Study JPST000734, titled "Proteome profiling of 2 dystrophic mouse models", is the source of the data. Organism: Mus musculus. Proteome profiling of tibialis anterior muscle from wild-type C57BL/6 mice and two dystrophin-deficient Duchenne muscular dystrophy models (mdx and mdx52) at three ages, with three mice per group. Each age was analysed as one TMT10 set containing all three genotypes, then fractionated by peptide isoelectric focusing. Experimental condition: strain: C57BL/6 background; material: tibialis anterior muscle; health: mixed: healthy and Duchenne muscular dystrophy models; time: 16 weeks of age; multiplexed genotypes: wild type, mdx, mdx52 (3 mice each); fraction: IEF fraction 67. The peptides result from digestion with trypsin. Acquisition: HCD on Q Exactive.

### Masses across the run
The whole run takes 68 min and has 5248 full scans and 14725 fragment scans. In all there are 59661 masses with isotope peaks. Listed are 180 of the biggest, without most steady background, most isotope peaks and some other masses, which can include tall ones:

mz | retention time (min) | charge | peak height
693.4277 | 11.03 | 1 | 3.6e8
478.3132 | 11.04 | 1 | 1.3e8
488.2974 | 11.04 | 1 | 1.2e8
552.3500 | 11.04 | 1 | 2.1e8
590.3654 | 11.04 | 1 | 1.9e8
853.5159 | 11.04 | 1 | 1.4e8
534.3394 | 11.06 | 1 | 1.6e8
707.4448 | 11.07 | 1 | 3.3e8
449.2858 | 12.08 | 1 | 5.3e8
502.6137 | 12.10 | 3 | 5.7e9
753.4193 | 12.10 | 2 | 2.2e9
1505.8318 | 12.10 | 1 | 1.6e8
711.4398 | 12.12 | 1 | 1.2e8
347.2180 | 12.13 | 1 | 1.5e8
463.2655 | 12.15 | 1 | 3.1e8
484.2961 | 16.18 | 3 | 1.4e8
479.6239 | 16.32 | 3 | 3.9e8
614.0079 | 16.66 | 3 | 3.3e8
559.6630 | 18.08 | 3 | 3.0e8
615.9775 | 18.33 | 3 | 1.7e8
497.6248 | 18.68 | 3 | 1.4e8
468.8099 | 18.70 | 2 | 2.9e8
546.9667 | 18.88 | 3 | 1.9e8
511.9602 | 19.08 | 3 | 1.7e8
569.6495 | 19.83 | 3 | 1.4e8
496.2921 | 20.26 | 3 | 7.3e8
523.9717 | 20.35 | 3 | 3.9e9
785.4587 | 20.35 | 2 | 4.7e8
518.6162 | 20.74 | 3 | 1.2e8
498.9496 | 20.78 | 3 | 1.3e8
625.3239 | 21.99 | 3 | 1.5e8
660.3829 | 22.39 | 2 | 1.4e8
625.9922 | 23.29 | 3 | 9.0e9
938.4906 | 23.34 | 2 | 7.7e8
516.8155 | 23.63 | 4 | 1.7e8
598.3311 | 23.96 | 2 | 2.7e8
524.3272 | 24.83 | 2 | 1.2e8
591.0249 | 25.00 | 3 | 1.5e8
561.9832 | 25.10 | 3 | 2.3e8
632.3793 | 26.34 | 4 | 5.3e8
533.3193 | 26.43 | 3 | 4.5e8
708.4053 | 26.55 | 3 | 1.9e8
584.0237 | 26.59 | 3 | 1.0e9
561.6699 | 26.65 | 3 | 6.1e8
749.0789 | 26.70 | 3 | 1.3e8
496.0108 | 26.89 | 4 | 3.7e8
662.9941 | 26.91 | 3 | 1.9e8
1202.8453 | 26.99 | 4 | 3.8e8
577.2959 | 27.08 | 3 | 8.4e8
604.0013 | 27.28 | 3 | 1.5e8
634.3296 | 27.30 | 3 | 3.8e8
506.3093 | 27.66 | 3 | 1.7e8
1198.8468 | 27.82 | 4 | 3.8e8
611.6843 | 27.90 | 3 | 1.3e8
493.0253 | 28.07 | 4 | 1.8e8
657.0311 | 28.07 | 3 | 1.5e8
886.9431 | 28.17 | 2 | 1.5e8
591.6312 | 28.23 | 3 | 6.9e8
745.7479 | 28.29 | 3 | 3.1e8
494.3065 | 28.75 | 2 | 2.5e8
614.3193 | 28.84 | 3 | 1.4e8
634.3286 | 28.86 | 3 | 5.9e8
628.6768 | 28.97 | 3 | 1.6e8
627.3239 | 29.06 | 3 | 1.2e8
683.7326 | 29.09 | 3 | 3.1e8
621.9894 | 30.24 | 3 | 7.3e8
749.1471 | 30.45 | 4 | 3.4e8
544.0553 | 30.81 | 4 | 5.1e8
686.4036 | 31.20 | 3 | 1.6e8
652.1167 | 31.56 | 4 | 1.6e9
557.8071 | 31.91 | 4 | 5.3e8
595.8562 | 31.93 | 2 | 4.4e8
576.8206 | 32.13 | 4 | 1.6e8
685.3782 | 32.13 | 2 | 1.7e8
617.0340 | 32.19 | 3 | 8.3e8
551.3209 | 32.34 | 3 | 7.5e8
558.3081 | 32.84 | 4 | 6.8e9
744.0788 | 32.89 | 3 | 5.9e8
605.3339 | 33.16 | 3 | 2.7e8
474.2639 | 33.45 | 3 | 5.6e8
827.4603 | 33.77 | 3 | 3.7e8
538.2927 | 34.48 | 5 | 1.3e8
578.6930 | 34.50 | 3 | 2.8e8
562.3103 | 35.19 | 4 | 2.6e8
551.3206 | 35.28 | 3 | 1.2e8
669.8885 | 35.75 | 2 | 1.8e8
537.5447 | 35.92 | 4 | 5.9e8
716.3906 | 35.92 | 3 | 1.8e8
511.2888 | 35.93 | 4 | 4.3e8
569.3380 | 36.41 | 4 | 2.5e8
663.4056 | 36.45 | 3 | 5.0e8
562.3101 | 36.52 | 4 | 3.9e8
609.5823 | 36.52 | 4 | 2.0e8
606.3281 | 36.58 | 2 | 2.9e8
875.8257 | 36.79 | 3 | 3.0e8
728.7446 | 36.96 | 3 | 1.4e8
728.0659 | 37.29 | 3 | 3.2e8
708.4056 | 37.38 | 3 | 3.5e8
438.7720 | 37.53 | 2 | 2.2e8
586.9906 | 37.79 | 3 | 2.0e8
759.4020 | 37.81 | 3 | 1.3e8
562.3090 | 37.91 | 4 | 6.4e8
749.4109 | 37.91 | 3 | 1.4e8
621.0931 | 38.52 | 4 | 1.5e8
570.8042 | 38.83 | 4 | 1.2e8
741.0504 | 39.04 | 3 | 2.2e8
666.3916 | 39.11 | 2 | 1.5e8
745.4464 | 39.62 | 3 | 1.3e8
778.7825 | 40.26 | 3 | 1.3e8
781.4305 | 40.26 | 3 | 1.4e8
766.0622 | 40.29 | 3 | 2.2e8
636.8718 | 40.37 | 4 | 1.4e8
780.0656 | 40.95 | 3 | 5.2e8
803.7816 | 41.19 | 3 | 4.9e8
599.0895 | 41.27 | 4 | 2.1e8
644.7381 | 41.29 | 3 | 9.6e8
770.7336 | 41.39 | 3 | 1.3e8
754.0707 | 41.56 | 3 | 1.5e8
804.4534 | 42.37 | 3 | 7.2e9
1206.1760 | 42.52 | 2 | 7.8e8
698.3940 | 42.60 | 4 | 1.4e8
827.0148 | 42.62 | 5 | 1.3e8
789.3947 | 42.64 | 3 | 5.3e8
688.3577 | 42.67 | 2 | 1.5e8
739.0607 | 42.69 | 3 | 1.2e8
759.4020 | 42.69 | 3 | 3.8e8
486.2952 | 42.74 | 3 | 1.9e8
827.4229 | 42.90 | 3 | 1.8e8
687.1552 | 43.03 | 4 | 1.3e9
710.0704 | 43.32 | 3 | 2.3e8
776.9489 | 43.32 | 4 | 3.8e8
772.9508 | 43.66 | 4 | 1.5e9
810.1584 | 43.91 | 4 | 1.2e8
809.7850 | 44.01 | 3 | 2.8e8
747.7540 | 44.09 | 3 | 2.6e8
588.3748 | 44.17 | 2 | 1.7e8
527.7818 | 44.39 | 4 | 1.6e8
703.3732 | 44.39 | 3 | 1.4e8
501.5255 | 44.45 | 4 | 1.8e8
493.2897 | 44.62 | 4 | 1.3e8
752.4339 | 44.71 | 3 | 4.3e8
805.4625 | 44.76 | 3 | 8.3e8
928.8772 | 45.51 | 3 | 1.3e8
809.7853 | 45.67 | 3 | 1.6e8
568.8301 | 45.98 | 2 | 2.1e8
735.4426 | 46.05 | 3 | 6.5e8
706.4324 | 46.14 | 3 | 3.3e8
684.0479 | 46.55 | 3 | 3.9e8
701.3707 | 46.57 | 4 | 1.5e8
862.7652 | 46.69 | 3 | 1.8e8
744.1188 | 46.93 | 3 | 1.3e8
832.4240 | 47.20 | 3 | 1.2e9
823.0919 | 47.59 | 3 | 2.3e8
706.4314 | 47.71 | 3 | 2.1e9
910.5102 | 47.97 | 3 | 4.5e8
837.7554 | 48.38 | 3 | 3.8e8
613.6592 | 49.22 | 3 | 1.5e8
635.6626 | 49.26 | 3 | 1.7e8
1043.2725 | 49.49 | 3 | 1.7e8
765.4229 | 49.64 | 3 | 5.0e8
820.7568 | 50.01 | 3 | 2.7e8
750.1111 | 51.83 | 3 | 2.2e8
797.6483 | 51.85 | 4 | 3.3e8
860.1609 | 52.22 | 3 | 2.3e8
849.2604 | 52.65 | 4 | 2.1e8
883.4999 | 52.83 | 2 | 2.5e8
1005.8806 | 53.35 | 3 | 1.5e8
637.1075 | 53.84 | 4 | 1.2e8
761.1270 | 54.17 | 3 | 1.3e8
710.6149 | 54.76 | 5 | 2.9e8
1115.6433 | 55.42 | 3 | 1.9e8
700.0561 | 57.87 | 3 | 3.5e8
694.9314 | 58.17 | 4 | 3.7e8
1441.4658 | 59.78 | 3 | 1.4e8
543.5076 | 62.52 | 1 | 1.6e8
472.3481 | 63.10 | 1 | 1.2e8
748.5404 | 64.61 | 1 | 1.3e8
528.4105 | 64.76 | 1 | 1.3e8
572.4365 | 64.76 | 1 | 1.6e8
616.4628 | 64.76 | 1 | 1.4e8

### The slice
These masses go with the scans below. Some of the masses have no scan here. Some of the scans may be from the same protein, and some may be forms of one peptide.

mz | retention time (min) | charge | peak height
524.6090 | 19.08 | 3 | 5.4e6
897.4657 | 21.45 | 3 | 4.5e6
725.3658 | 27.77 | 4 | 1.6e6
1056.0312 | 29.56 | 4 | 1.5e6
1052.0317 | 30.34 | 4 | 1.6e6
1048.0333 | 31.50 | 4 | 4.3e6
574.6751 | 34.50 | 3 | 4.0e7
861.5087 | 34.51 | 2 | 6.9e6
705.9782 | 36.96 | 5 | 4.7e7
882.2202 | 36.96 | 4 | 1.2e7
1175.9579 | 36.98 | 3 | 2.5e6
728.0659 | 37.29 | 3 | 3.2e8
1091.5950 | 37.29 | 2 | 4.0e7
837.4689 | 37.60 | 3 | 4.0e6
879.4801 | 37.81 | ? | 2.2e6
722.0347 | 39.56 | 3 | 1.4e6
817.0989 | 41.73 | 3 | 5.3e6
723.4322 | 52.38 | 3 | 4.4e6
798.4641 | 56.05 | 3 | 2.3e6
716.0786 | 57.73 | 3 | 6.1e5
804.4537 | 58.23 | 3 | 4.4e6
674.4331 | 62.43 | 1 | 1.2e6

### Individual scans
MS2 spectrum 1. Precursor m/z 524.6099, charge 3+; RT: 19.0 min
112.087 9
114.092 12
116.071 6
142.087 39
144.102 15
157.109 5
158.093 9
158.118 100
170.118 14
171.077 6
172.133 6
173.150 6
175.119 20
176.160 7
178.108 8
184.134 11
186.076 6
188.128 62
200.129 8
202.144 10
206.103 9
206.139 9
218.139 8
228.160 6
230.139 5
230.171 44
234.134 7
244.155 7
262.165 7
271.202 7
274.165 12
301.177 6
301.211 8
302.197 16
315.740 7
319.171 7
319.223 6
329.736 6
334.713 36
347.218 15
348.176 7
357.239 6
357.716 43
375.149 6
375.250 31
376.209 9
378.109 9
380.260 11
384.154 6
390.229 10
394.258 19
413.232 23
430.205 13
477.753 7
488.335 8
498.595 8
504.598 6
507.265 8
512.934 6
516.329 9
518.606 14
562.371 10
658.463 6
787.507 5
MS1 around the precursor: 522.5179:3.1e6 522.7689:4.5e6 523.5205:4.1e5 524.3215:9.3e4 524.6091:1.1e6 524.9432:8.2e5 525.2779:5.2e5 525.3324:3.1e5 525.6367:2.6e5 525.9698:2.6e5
First choice: [TMT6plex]-AK[TMT6plex]EELGEGSR + a calcium ion in place of two protons (+37.947 Da) (site open) (prob. 0.40)
Assigned peaks:
230.171 → tag ion
175.119 → y1
394.258 → b3(2+)
518.606 → precursor-H2O(3+)
430.205 → y4-H2O
112.087 → immonium R-NH3
158.093 → y1-NH3
301.211 → b1
319.171 → y3
477.753 → b4(2+)
384.154 → y7-H2O(2+)
658.463 → b2
329.736 → b2(2+)
157.109 → y1-H2O
787.507 → b3

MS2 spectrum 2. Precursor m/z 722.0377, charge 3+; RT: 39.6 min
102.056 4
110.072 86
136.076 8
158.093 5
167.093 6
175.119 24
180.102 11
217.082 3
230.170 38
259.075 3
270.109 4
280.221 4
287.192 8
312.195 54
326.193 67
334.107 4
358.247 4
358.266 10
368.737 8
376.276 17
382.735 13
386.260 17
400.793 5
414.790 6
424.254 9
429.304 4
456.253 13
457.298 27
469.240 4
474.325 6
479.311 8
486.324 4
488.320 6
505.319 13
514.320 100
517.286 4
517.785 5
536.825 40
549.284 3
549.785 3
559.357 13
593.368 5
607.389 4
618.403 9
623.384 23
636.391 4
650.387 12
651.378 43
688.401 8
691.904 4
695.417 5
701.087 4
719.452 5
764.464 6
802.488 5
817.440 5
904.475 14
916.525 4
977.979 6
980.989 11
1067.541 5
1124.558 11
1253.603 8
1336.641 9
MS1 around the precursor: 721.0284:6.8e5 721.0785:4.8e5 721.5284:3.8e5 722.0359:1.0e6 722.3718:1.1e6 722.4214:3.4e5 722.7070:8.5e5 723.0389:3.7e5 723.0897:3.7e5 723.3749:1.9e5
First choice: [TMT6plex]-GVAGHIM[Oxidation]EGYSEEASLLR (prob. 0.99)
Assigned peaks:
514.320 → b4
110.072 → immonium H
326.193 → b5(2+)
651.378 → b5
230.170 → tag ion
457.298 → b3
175.119 → y1
623.384 → a5
386.260 → b2
904.475 → y8
559.357 → y5
456.253 → b7(2+)
382.735 → b6(2+)
1124.558 → y10
358.266 → a2
1336.641 → y12-CH4SO
688.401 → y6
136.076 → immonium Y
287.192 → b1
1253.603 → y11
488.320 → y4
764.464 → b6
817.440 → y7
1067.541 → y9
158.093 → y1-NH3
486.324 → a4
102.056 → immonium E
429.304 → a3
334.107 → internal M[Oxidation]EG
549.785 → b9(2+) 13C
549.284 → b9(2+)
217.082 → internal SE

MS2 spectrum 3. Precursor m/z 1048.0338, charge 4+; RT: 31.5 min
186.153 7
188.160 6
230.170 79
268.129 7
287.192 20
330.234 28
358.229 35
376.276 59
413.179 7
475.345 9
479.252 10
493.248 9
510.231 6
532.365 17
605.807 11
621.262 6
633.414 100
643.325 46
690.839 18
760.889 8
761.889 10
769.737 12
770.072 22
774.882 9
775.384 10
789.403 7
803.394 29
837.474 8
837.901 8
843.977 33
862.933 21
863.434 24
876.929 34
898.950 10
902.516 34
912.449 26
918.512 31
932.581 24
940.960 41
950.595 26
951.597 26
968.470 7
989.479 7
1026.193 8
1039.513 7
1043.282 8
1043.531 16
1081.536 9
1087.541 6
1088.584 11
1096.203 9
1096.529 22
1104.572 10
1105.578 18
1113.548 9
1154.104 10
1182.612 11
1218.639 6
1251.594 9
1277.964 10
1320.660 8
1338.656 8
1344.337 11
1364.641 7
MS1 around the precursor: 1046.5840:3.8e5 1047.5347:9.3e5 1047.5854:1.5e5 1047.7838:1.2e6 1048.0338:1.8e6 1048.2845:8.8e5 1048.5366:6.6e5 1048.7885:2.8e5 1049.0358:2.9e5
First choice: [TMT6plex]-GAP[Oxidation]GDRGEAGPP[Oxidation]GPAGFAGPPGADGQPGAK[TMT6plex]GEP[Oxidation]GDTGVK[TMT6plex] (prob. 0.50); [TMT6plex]-GAP[Oxidation]GDRGEAGPP[Oxidation]GPAGFAGPPGADGQP[Oxidation]GAK[TMT6plex]GEPGDTGVK[TMT6plex] (prob. 0.20)
Assigned peaks, taking the likeliest candidate:
633.414 → y4
230.170 → tag ion
376.276 → y1
643.325 → b5
940.960 → b19(2+)
358.229 → b2
876.929 → b17(2+)
843.977 → y13(2+)
918.512 → y7
803.394 → b16(2+)
330.234 → a2
912.449 → b18(2+)
1096.529 → b10-NH3
287.192 → b1
690.839 → b13(2+)
532.365 → y3
1043.531 → precursor-H2O(4+)
605.807 → b11(2+)
1277.964 → y37(3+)
775.384 → b15(2+) 13C
1104.572 → y9
493.248 → b8(2+)
774.882 → b15(2+)
475.345 → y2
1113.548 → b10
1026.193 → y29(3+)
268.129 → internal GPP[Oxidation]
1364.641 → b29(2+)
968.470 → b8-NH3
989.479 → b20(2+)
1087.541 → y9-NH3

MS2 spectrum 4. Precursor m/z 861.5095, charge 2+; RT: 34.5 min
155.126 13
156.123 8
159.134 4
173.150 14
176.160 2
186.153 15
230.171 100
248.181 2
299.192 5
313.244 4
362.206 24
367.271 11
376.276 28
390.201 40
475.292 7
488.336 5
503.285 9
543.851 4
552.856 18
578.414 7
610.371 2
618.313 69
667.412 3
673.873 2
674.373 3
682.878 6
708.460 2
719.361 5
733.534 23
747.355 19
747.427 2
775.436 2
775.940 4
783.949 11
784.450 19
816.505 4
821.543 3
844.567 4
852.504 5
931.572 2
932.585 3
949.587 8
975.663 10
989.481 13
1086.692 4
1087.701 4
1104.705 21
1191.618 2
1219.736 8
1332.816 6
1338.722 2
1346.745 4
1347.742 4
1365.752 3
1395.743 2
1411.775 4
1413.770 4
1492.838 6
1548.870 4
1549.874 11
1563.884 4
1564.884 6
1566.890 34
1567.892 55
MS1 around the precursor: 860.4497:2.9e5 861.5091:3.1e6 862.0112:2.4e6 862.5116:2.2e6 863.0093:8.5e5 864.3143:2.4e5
First choice: [TMT6plex]-C[Carbamidomethyl]LDEIEK[TMT6plex]K[TMT6plex] (prob. 0.99)
Assigned peaks:
230.171 → tag ion
618.313 → b3
390.201 → b1
376.276 → y1
362.206 → a1
733.534 → y2
1104.705 → y5
747.355 → b4
552.856 → y5(2+)
989.481 → b6
975.663 → y4
503.285 → b2
1219.736 → y6
475.292 → a2
1332.816 → y7
488.336 → y4(2+)
852.504 → precursor-H2O(2+)
719.361 → a4
1347.742 → b7 13C
1346.745 → b7
1087.701 → y5-H2O 13C
844.567 → y3-H2O
543.851 → y5-H2O(2+)
1086.692 → y5-H2O
674.373 → b7(2+) 13C
673.873 → b7(2+)
610.371 → y6(2+)

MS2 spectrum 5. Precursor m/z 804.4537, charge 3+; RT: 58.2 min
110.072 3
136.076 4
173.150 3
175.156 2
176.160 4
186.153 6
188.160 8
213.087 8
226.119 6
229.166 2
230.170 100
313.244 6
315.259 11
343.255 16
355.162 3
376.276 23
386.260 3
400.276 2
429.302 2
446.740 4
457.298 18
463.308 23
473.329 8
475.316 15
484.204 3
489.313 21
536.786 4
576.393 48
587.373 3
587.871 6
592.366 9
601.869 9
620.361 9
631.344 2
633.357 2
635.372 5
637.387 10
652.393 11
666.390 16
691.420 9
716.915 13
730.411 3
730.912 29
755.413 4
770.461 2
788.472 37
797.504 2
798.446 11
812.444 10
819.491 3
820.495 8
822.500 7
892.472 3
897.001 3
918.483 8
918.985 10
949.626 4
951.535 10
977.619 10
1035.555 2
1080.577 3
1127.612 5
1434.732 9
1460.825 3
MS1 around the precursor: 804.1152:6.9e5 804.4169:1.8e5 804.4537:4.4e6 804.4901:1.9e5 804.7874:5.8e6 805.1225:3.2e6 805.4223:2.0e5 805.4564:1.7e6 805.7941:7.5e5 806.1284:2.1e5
First choice: [TMT6plex]-LNYK[TMT6plex]PQEEYPDLSK[TMT6plex] (prob. 0.99)
Assigned peaks:
230.170 → tag ion
576.393 → y3
788.472 → y5
730.912 → b8(2+)
463.308 → y2
376.276 → y1
489.313 → b4(2+)
457.298 → b2
343.255 → b1
666.390 → b7(2+)
798.446 → precursor-H2O(3+)
315.259 → a1
918.985 → b11(2+) 13C
812.444 → b9(2+)
951.535 → y6
977.619 → b4
592.366 → a3
601.869 → b6(2+)
620.361 → b3
1434.732 → y10
691.420 → y4
213.087 → internal PD
918.483 → b11(2+)
226.119 → internal PQ
635.372 → internal NYK[TMT6plex]
136.076 → immonium Y
949.626 → a4
355.162 → internal PQE
484.204 → internal PQEE
1080.577 → y7
1460.825 → b8
770.461 → y5-H2O
429.302 → a2

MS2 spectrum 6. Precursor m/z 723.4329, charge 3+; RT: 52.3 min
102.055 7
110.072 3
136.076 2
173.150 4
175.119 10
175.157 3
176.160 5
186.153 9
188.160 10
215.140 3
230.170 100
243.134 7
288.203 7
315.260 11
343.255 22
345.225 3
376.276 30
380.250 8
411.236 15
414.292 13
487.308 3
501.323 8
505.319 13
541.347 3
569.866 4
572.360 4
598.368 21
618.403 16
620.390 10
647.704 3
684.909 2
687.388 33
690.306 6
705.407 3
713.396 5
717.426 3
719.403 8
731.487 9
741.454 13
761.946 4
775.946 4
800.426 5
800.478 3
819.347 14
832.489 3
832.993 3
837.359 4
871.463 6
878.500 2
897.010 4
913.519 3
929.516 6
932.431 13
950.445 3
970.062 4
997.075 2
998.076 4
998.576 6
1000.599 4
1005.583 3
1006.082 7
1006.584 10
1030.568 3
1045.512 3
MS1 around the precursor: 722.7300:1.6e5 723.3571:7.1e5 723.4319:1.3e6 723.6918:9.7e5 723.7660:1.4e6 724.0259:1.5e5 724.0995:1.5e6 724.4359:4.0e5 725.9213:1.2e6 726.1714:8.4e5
First choice: TGTGK[TMT6plex]TFSFAIPLIEK[TMT6plex] (prob. 0.35)
Assigned peaks:
230.170 → tag ion
376.276 → y1
618.403 → y3
505.319 → y2
731.487 → y4
719.403 → b12(2+)
102.055 → immonium E
775.946 → b13(2+)
897.010 → b15(2+)
832.993 → b14(2+) 13C
717.426 → precursor-H2O(3+)
832.489 → b14(2+)
487.308 → y2-H2O

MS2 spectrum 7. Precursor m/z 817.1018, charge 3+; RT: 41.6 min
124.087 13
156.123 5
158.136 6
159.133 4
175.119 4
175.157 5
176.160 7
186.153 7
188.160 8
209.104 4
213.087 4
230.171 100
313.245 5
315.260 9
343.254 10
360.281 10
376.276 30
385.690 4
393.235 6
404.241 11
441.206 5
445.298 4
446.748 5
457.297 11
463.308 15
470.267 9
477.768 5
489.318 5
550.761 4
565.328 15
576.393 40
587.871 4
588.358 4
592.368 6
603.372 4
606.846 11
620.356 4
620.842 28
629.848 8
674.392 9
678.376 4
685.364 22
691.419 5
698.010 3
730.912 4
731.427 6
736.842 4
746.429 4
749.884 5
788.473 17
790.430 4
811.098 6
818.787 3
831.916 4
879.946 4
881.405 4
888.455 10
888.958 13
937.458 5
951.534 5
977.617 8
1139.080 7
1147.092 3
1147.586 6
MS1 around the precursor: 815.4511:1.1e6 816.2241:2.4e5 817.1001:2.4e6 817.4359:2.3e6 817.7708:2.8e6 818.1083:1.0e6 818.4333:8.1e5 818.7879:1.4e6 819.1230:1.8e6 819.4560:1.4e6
First choice: unidentified

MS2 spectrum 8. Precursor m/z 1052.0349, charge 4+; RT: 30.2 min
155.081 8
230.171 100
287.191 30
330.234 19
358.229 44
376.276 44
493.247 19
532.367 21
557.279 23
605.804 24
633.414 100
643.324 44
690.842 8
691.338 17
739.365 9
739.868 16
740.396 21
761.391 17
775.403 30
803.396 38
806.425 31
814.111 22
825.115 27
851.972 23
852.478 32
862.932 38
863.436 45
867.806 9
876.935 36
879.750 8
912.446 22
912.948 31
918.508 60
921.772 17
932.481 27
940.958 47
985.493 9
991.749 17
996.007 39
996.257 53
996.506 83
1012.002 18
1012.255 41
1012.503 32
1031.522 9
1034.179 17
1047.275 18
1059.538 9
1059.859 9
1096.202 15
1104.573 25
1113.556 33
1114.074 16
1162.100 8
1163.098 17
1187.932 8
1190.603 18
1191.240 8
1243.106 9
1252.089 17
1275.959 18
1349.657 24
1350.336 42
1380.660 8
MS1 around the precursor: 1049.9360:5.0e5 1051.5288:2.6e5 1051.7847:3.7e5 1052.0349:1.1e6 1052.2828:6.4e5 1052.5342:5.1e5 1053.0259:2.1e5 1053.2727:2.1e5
First choice: [TMT6plex]-GAP[Oxidation]GDRGEAGPP[Oxidation]GPAGFAGPPGADGQP[Oxidation]GAK[TMT6plex]GEP[Oxidation]GDTGVK[TMT6plex] (prob. 0.35)
Assigned peaks:
230.171 → tag ion
633.414 → y4
918.508 → y7
940.958 → b19(2+)
376.276 → y1
643.324 → b5
358.229 → b2
803.396 → b16(2+)
876.935 → b17(2+)
1113.556 → b10
852.478 → y13(2+) 13C
912.948 → b18(2+) 13C
287.191 → b1
1104.573 → y9
605.804 → b11(2+)
557.279 → b10(2+)
851.972 → y13(2+)
912.446 → b18(2+)
532.367 → y3
330.234 → a2
493.247 → b8(2+)
1163.098 → y20(2+)
1252.089 → b26(2+)
985.493 → b8
1031.522 → y29(3+)
739.365 → b14(2+)
690.842 → b13(2+)
155.081 → internal GP
1380.660 → b13

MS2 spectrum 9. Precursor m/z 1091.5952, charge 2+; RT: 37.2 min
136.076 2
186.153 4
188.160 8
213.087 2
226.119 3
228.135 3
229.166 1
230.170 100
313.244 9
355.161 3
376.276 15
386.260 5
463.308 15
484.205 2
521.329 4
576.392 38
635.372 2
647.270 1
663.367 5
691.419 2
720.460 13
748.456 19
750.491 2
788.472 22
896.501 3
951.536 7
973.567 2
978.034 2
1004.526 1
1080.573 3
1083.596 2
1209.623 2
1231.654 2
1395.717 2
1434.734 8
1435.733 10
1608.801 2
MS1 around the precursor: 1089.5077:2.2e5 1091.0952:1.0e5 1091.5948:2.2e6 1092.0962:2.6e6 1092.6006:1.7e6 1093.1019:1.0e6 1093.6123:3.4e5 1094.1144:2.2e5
Relative to scan 5, this peptide measures about 229.16 Da lighter. Recurring here: that scan's y1, y2, y3, y4, y5, y6, y7 and y10. Shifted by that mass: scan 5's b2 to 228.135, b4 to 748.456, b8 to 1231.654.
First choice: LNYK[TMT6plex]PQEEYPDLSK[TMT6plex] (prob. 0.99)
Assigned peaks:
230.170 → tag ion
576.392 → y3
788.472 → y5
748.456 → b4
463.308 → y2
376.276 → y1
720.460 → a4
1435.733 → y10 13C
1434.734 → y10
951.536 → y6
521.329 → internal YK[TMT6plex]
228.135 → b2
896.501 → y11(2+)
355.161 → internal PQE
1080.573 → y7
226.119 → internal PQ
1231.654 → b8
635.372 → internal NYK[TMT6plex]
484.205 → internal PQEE
691.419 → y4
213.087 → internal PD
136.076 → immonium Y
978.034 → y12(2+)
1209.623 → y8
973.567 → b6
647.270 → internal PQEEY

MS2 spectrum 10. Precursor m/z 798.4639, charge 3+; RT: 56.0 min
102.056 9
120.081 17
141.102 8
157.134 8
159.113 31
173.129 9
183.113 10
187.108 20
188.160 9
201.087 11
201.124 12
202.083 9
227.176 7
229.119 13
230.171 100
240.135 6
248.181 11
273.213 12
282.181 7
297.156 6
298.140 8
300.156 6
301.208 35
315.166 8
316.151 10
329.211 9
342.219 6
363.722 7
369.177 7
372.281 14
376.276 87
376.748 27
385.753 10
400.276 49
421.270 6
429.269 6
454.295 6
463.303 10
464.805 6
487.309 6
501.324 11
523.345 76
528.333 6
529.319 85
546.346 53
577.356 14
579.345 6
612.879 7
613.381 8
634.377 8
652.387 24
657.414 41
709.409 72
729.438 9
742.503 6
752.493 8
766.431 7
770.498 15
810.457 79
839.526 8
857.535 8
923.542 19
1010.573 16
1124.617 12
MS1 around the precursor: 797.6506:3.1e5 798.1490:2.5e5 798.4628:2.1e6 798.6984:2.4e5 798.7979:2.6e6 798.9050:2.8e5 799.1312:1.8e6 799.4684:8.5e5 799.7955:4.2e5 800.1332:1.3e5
First choice: AVEK[TMT6plex]LSVEALNSLTGEFK[TMT6plex] (prob. 0.99)
Assigned peaks:
230.171 → tag ion
376.276 → y1
810.457 → y5
523.345 → y2
709.409 → y4
657.414 → b4
159.113 → internal SV-CO
376.748 → b5-H2O(2+)
652.387 → y3
187.108 → internal SV
923.542 → y6
120.081 → immonium F
1010.573 → y7
770.498 → b5
229.119 → internal VE
1124.617 → y8
201.124 → internal LS
201.087 → internal EA
183.113 → internal LS-H2O
316.151 → internal SVE
385.753 → b5(2+)
173.129 → internal LS-CO
202.083 → internal NS
329.211 → b4(2+)
102.056 → immonium E
298.140 → internal SVE-H2O
839.526 → b6-H2O
857.535 → b6
634.377 → y3-H2O
752.493 → b5-H2O
315.166 → internal LNS
297.156 → internal LNS-H2O
300.156 → b3
429.269 → b6(2+)
487.309 → internal EK[TMT6plex]
742.503 → a5

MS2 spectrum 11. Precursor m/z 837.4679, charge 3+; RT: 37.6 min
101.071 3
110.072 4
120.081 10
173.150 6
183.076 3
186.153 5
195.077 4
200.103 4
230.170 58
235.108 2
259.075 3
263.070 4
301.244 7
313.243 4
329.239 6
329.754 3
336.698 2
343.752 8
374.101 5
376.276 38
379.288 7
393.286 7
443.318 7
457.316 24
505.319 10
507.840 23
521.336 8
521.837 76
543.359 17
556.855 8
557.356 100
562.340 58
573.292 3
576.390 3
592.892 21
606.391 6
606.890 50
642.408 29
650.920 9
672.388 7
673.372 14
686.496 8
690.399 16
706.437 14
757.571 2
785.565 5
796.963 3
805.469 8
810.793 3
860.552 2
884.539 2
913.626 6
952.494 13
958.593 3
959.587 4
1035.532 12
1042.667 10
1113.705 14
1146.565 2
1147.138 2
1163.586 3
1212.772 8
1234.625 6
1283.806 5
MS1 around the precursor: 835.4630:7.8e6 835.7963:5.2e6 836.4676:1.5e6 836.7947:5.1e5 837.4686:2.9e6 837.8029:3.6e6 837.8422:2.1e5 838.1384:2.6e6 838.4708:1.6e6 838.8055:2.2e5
First choice: [TMT6plex]-VK[TMT6plex]VQEAVAQM[Oxidation]DFQGEK[TMT6plex] (prob. 0.99)
Assigned peaks:
557.356 → b6(2+)
521.837 → b5(2+)
562.340 → y3
230.170 → tag ion
606.890 → b7(2+)
376.276 → y1
642.408 → b8(2+)
457.316 → b4(2+)
690.399 → y4
673.372 → y4-NH3
706.437 → b9(2+)
1113.705 → b6
952.494 → y6
1035.532 → y7-CH4SO
1042.667 → b5
505.319 → y2
120.081 → immonium F
343.752 → b2(2+)
686.496 → b2
1212.772 → b7
393.286 → b3(2+)
301.244 → a1
672.388 → y4-H2O
329.239 → b1
1234.625 → y9-CH4SO
913.626 → b4
1283.806 → b8
785.565 → b3
263.070 → internal M[Oxidation]D
200.103 → internal AQ
101.071 → immonium Q
1163.586 → y8-CH4SO
757.571 → a3
336.698 → y4-H2O(2+)

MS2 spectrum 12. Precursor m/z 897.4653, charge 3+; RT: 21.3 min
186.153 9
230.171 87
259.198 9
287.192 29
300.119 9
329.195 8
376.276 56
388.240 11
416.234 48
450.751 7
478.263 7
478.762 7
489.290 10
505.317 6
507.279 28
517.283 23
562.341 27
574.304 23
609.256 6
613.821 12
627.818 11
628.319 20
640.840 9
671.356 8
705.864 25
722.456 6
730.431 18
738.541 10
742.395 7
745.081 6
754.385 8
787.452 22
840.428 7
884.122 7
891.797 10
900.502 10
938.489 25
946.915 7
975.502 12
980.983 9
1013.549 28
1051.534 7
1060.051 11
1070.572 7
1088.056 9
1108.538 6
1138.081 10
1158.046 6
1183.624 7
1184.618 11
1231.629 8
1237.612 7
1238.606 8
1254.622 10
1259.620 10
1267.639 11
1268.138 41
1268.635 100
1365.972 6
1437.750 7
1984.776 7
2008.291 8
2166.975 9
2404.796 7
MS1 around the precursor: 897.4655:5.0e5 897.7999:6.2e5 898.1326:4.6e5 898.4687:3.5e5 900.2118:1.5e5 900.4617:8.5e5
First choice: [TMT6plex]-GETGPAGRP[Oxidation]GEVGPP[Oxidation]GP[Oxidation]P[Oxidation]GPAGEK[TMT6plex] (prob. 0.75)
Assigned peaks:
230.171 → tag ion
376.276 → y1
416.234 → b2
287.192 → b1
1013.549 → y8
507.279 → y8(2+)
562.341 → y3
938.489 → b8-NH3
705.864 → b13(2+)
574.304 → b4
517.283 → b3
787.452 → y6
730.431 → y5
627.818 → b11(2+)
388.240 → a2
900.502 → y7
1254.622 → b11
489.290 → a3
1138.081 → y22(2+)
891.797 → precursor-NH3(3+)
640.840 → y11(2+)
259.198 → a1
300.119 → internal P[Oxidation]GE
980.983 → b19(2+)
671.356 → b5
754.385 → b14(2+)
1238.606 → b11-NH3 13C
478.762 → b8(2+) 13C
450.751 → y7(2+)
742.395 → b6
1237.612 → b11-NH3
1051.534 → b9-NH3
478.263 → b8(2+)
1183.624 → y10
1070.572 → y9
505.317 → y2

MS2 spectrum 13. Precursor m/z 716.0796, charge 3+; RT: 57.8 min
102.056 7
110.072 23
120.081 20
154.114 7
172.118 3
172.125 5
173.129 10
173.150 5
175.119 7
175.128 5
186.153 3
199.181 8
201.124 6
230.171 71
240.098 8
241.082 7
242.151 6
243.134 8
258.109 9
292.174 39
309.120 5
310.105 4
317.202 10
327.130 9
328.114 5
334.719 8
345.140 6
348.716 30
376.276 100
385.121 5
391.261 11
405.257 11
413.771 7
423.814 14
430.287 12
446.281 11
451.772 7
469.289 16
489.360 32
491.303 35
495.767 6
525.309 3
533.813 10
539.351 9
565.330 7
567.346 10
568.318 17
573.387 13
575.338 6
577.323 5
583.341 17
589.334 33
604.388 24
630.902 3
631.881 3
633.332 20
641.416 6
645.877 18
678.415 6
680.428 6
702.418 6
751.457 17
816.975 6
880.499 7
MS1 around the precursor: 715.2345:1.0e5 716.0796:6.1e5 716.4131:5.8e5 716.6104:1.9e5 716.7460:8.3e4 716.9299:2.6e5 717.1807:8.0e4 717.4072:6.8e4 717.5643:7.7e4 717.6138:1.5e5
First choice: [TMT6plex]-SLH[Oxidation]LIQESLEFIDK[TMT6plex] (prob. 0.75)
Assigned peaks:
376.276 → y1
230.171 → tag ion
292.174 → b3(2+)
491.303 → y2
348.716 → b4(2+)
604.388 → y3
110.072 → immonium H
120.081 → immonium F
583.341 → b3
751.457 → y4
568.318 → b8-H2O(2+)
469.289 → b6(2+)
430.287 → b2
405.257 → b5(2+)
533.813 → b7(2+)
317.202 → b1
173.129 → internal SL-CO
327.130 → internal QES-H2O
258.109 → internal QE
240.098 → internal QE-H2O
243.134 → internal LE
880.499 → y5
565.330 → b3-H2O
102.056 → immonium E
201.124 → internal SL
345.140 → internal QES
678.415 → b4-H2O
242.151 → internal IQ
577.323 → b8(2+)

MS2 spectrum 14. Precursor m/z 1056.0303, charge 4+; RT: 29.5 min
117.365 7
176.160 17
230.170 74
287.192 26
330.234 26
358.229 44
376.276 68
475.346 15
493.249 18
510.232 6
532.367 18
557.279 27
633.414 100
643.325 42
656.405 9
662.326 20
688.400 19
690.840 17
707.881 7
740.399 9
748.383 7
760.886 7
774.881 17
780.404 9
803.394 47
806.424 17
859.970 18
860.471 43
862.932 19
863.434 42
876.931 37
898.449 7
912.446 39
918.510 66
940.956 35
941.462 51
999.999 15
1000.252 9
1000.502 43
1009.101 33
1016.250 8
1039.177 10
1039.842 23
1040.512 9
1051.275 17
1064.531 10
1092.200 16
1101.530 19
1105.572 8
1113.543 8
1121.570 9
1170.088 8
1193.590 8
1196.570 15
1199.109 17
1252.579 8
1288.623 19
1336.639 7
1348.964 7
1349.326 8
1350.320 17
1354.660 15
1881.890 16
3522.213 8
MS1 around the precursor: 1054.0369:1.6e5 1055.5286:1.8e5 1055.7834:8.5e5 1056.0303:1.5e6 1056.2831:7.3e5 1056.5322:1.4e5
First choice: [TMT6plex]-GAP[Oxidation]GDRGEAGPP[Oxidation]GPAGFAGPP[Oxidation]GADGQP[Oxidation]GAK[TMT6plex]GEP[Oxidation]GDTGVK[TMT6plex] (prob. 0.35)
Assigned peaks:
633.414 → y4
230.170 → tag ion
376.276 → y1
918.510 → y7
941.462 → b19(2+) 13C
803.394 → b16(2+)
358.229 → b2
643.325 → b5
912.446 → b18(2+)
876.931 → b17(2+)
940.956 → b19(2+)
557.279 → b10(2+)
287.192 → b1
330.234 → a2
1039.842 → b30(3+)
662.326 → b12(2+)
1101.530 → b23-NH3(2+)
1288.623 → y37(3+)
532.367 → y3
493.249 → b8(2+)
690.840 → b13(2+)
774.881 → b15(2+)
475.346 → y2
1193.590 → y34(3+)
1113.543 → b10

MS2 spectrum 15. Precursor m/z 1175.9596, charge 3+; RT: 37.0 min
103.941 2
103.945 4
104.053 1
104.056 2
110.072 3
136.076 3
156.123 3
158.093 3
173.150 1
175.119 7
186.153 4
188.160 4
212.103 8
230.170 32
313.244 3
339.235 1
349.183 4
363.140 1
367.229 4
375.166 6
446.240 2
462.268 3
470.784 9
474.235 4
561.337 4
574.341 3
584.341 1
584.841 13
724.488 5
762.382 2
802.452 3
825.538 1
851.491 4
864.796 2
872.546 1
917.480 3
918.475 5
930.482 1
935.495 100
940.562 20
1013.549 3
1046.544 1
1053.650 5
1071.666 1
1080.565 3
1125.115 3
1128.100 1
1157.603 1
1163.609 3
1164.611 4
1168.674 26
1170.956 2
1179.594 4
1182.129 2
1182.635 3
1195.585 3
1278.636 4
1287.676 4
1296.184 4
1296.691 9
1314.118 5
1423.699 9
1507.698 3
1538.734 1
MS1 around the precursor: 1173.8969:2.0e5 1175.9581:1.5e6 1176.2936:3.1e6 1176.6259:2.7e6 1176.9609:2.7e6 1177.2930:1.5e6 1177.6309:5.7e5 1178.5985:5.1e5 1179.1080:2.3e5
First choice: [TMT6plex]-HK[TMT6plex]TDLN[Deamidated]HENLK[TMT6plex]GGDDLDPNYVLSSR (prob. 0.99)
Assigned peaks:
935.495 → y8
230.170 → tag ion
1168.674 → b6
940.562 → b4
584.841 → b6(2+)
470.784 → b4(2+)
1296.691 → b17(2+) 13C
212.103 → internal PN
175.119 → y1
375.166 → internal PNY
918.475 → y8-NH3
1053.650 → b5
724.488 → b2
1278.636 → y11
1164.611 → y10 13C
474.235 → internal PNYV
1287.676 → b17-NH3(2+)
1179.594 → y19(2+)
349.183 → y3
561.337 → y5
367.229 → b1
1296.184 → b17(2+)
1163.609 → y10
462.268 → y4
110.072 → immonium H
917.480 → y8-H2O
136.076 → immonium Y
574.341 → internal K[TMT6plex]TD
1182.635 → b15(2+) 13C
1507.698 → y14
158.093 → y1-NH3
1182.129 → b15(2+)
825.538 → b3
339.235 → a1
1046.544 → y17(2+)

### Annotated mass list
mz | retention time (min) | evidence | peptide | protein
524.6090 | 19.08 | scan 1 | [TMT6plex]-AK[TMT6plex]EELGEGSR, carrying a calcium ion in place of two protons (+37.947 Da) at an undetermined site (only a guess) | Tmem38a, if the peptide is right
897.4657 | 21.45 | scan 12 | [TMT6plex]-GETGPAGRP[Oxidation]GEVGPP[Oxidation]GP[Oxidation]P[Oxidation]GPAGEK[TMT6plex] (uncertain) | Col1a1, if the peptide is right
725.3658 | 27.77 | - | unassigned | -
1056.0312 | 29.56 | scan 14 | [TMT6plex]-GAP[Oxidation]GDRGEAGPP[Oxidation]GPAGFAGPP[Oxidation]GADGQP[Oxidation]GAK[TMT6plex]GEP[Oxidation]GDTGVK[TMT6plex] (only a guess) | Col1a1, if the peptide is right
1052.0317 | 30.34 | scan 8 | [TMT6plex]-GAP[Oxidation]GDRGEAGPP[Oxidation]GPAGFAGPPGADGQP[Oxidation]GAK[TMT6plex]GEP[Oxidation]GDTGVK[TMT6plex] (only a guess) | Col1a1, if the peptide is right
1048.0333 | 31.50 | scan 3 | [TMT6plex]-GAP[Oxidation]GDRGEAGPP[Oxidation]GPAGFAGPPGADGQPGAK[TMT6plex]GEP[Oxidation]GDTGVK[TMT6plex] (uncertain) | Col1a1, if the peptide is right
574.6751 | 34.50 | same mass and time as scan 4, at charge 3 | [TMT6plex]-C[Carbamidomethyl]LDEIEK[TMT6plex]K[TMT6plex] | Dmd
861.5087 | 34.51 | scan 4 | [TMT6plex]-C[Carbamidomethyl]LDEIEK[TMT6plex]K[TMT6plex] | Dmd
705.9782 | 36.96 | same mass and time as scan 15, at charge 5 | [TMT6plex]-HK[TMT6plex]TDLN[Deamidated]HENLK[TMT6plex]GGDDLDPNYVLSSR | Ckm
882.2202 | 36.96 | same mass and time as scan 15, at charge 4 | [TMT6plex]-HK[TMT6plex]TDLN[Deamidated]HENLK[TMT6plex]GGDDLDPNYVLSSR | Ckm
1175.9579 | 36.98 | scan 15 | [TMT6plex]-HK[TMT6plex]TDLN[Deamidated]HENLK[TMT6plex]GGDDLDPNYVLSSR | Ckm
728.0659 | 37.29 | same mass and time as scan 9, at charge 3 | LNYK[TMT6plex]PQEEYPDLSK[TMT6plex] | Ckm
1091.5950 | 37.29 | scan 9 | LNYK[TMT6plex]PQEEYPDLSK[TMT6plex] | Ckm
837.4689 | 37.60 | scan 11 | [TMT6plex]-VK[TMT6plex]VQEAVAQM[Oxidation]DFQGEK[TMT6plex] | Dmd
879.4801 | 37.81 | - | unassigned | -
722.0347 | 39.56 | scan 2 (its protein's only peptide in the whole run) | [TMT6plex]-GVAGHIM[Oxidation]EGYSEEASLLR | Synpo (rests on one peptide)
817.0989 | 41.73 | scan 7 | unassigned | -
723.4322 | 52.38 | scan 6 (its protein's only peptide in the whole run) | TGTGK[TMT6plex]TFSFAIPLIEK[TMT6plex] (only a guess) | Ddx21, if the peptide is right (rests on one peptide)
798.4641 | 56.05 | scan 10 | AVEK[TMT6plex]LSVEALNSLTGEFK[TMT6plex] | Ckm
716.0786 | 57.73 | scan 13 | [TMT6plex]-SLH[Oxidation]LIQESLEFIDK[TMT6plex] (uncertain) | Dmd, if the peptide is right
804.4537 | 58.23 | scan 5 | [TMT6plex]-LNYK[TMT6plex]PQEEYPDLSK[TMT6plex] | Ckm
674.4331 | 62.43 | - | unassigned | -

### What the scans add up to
- Scans 4 and 11: 2 peptides of Dystrophin (Dmd, P11531). These scans cover residues 1894-1901 and 2074-2089 of its 3678 residues. Scan 13 may belong here too.
- Scans 5, 9, 10 and 15: 3 peptides of Creatine kinase M-type (Ckm, P07310). These scans cover residues 12-25, 106-130 and 153-170 of its 381 residues.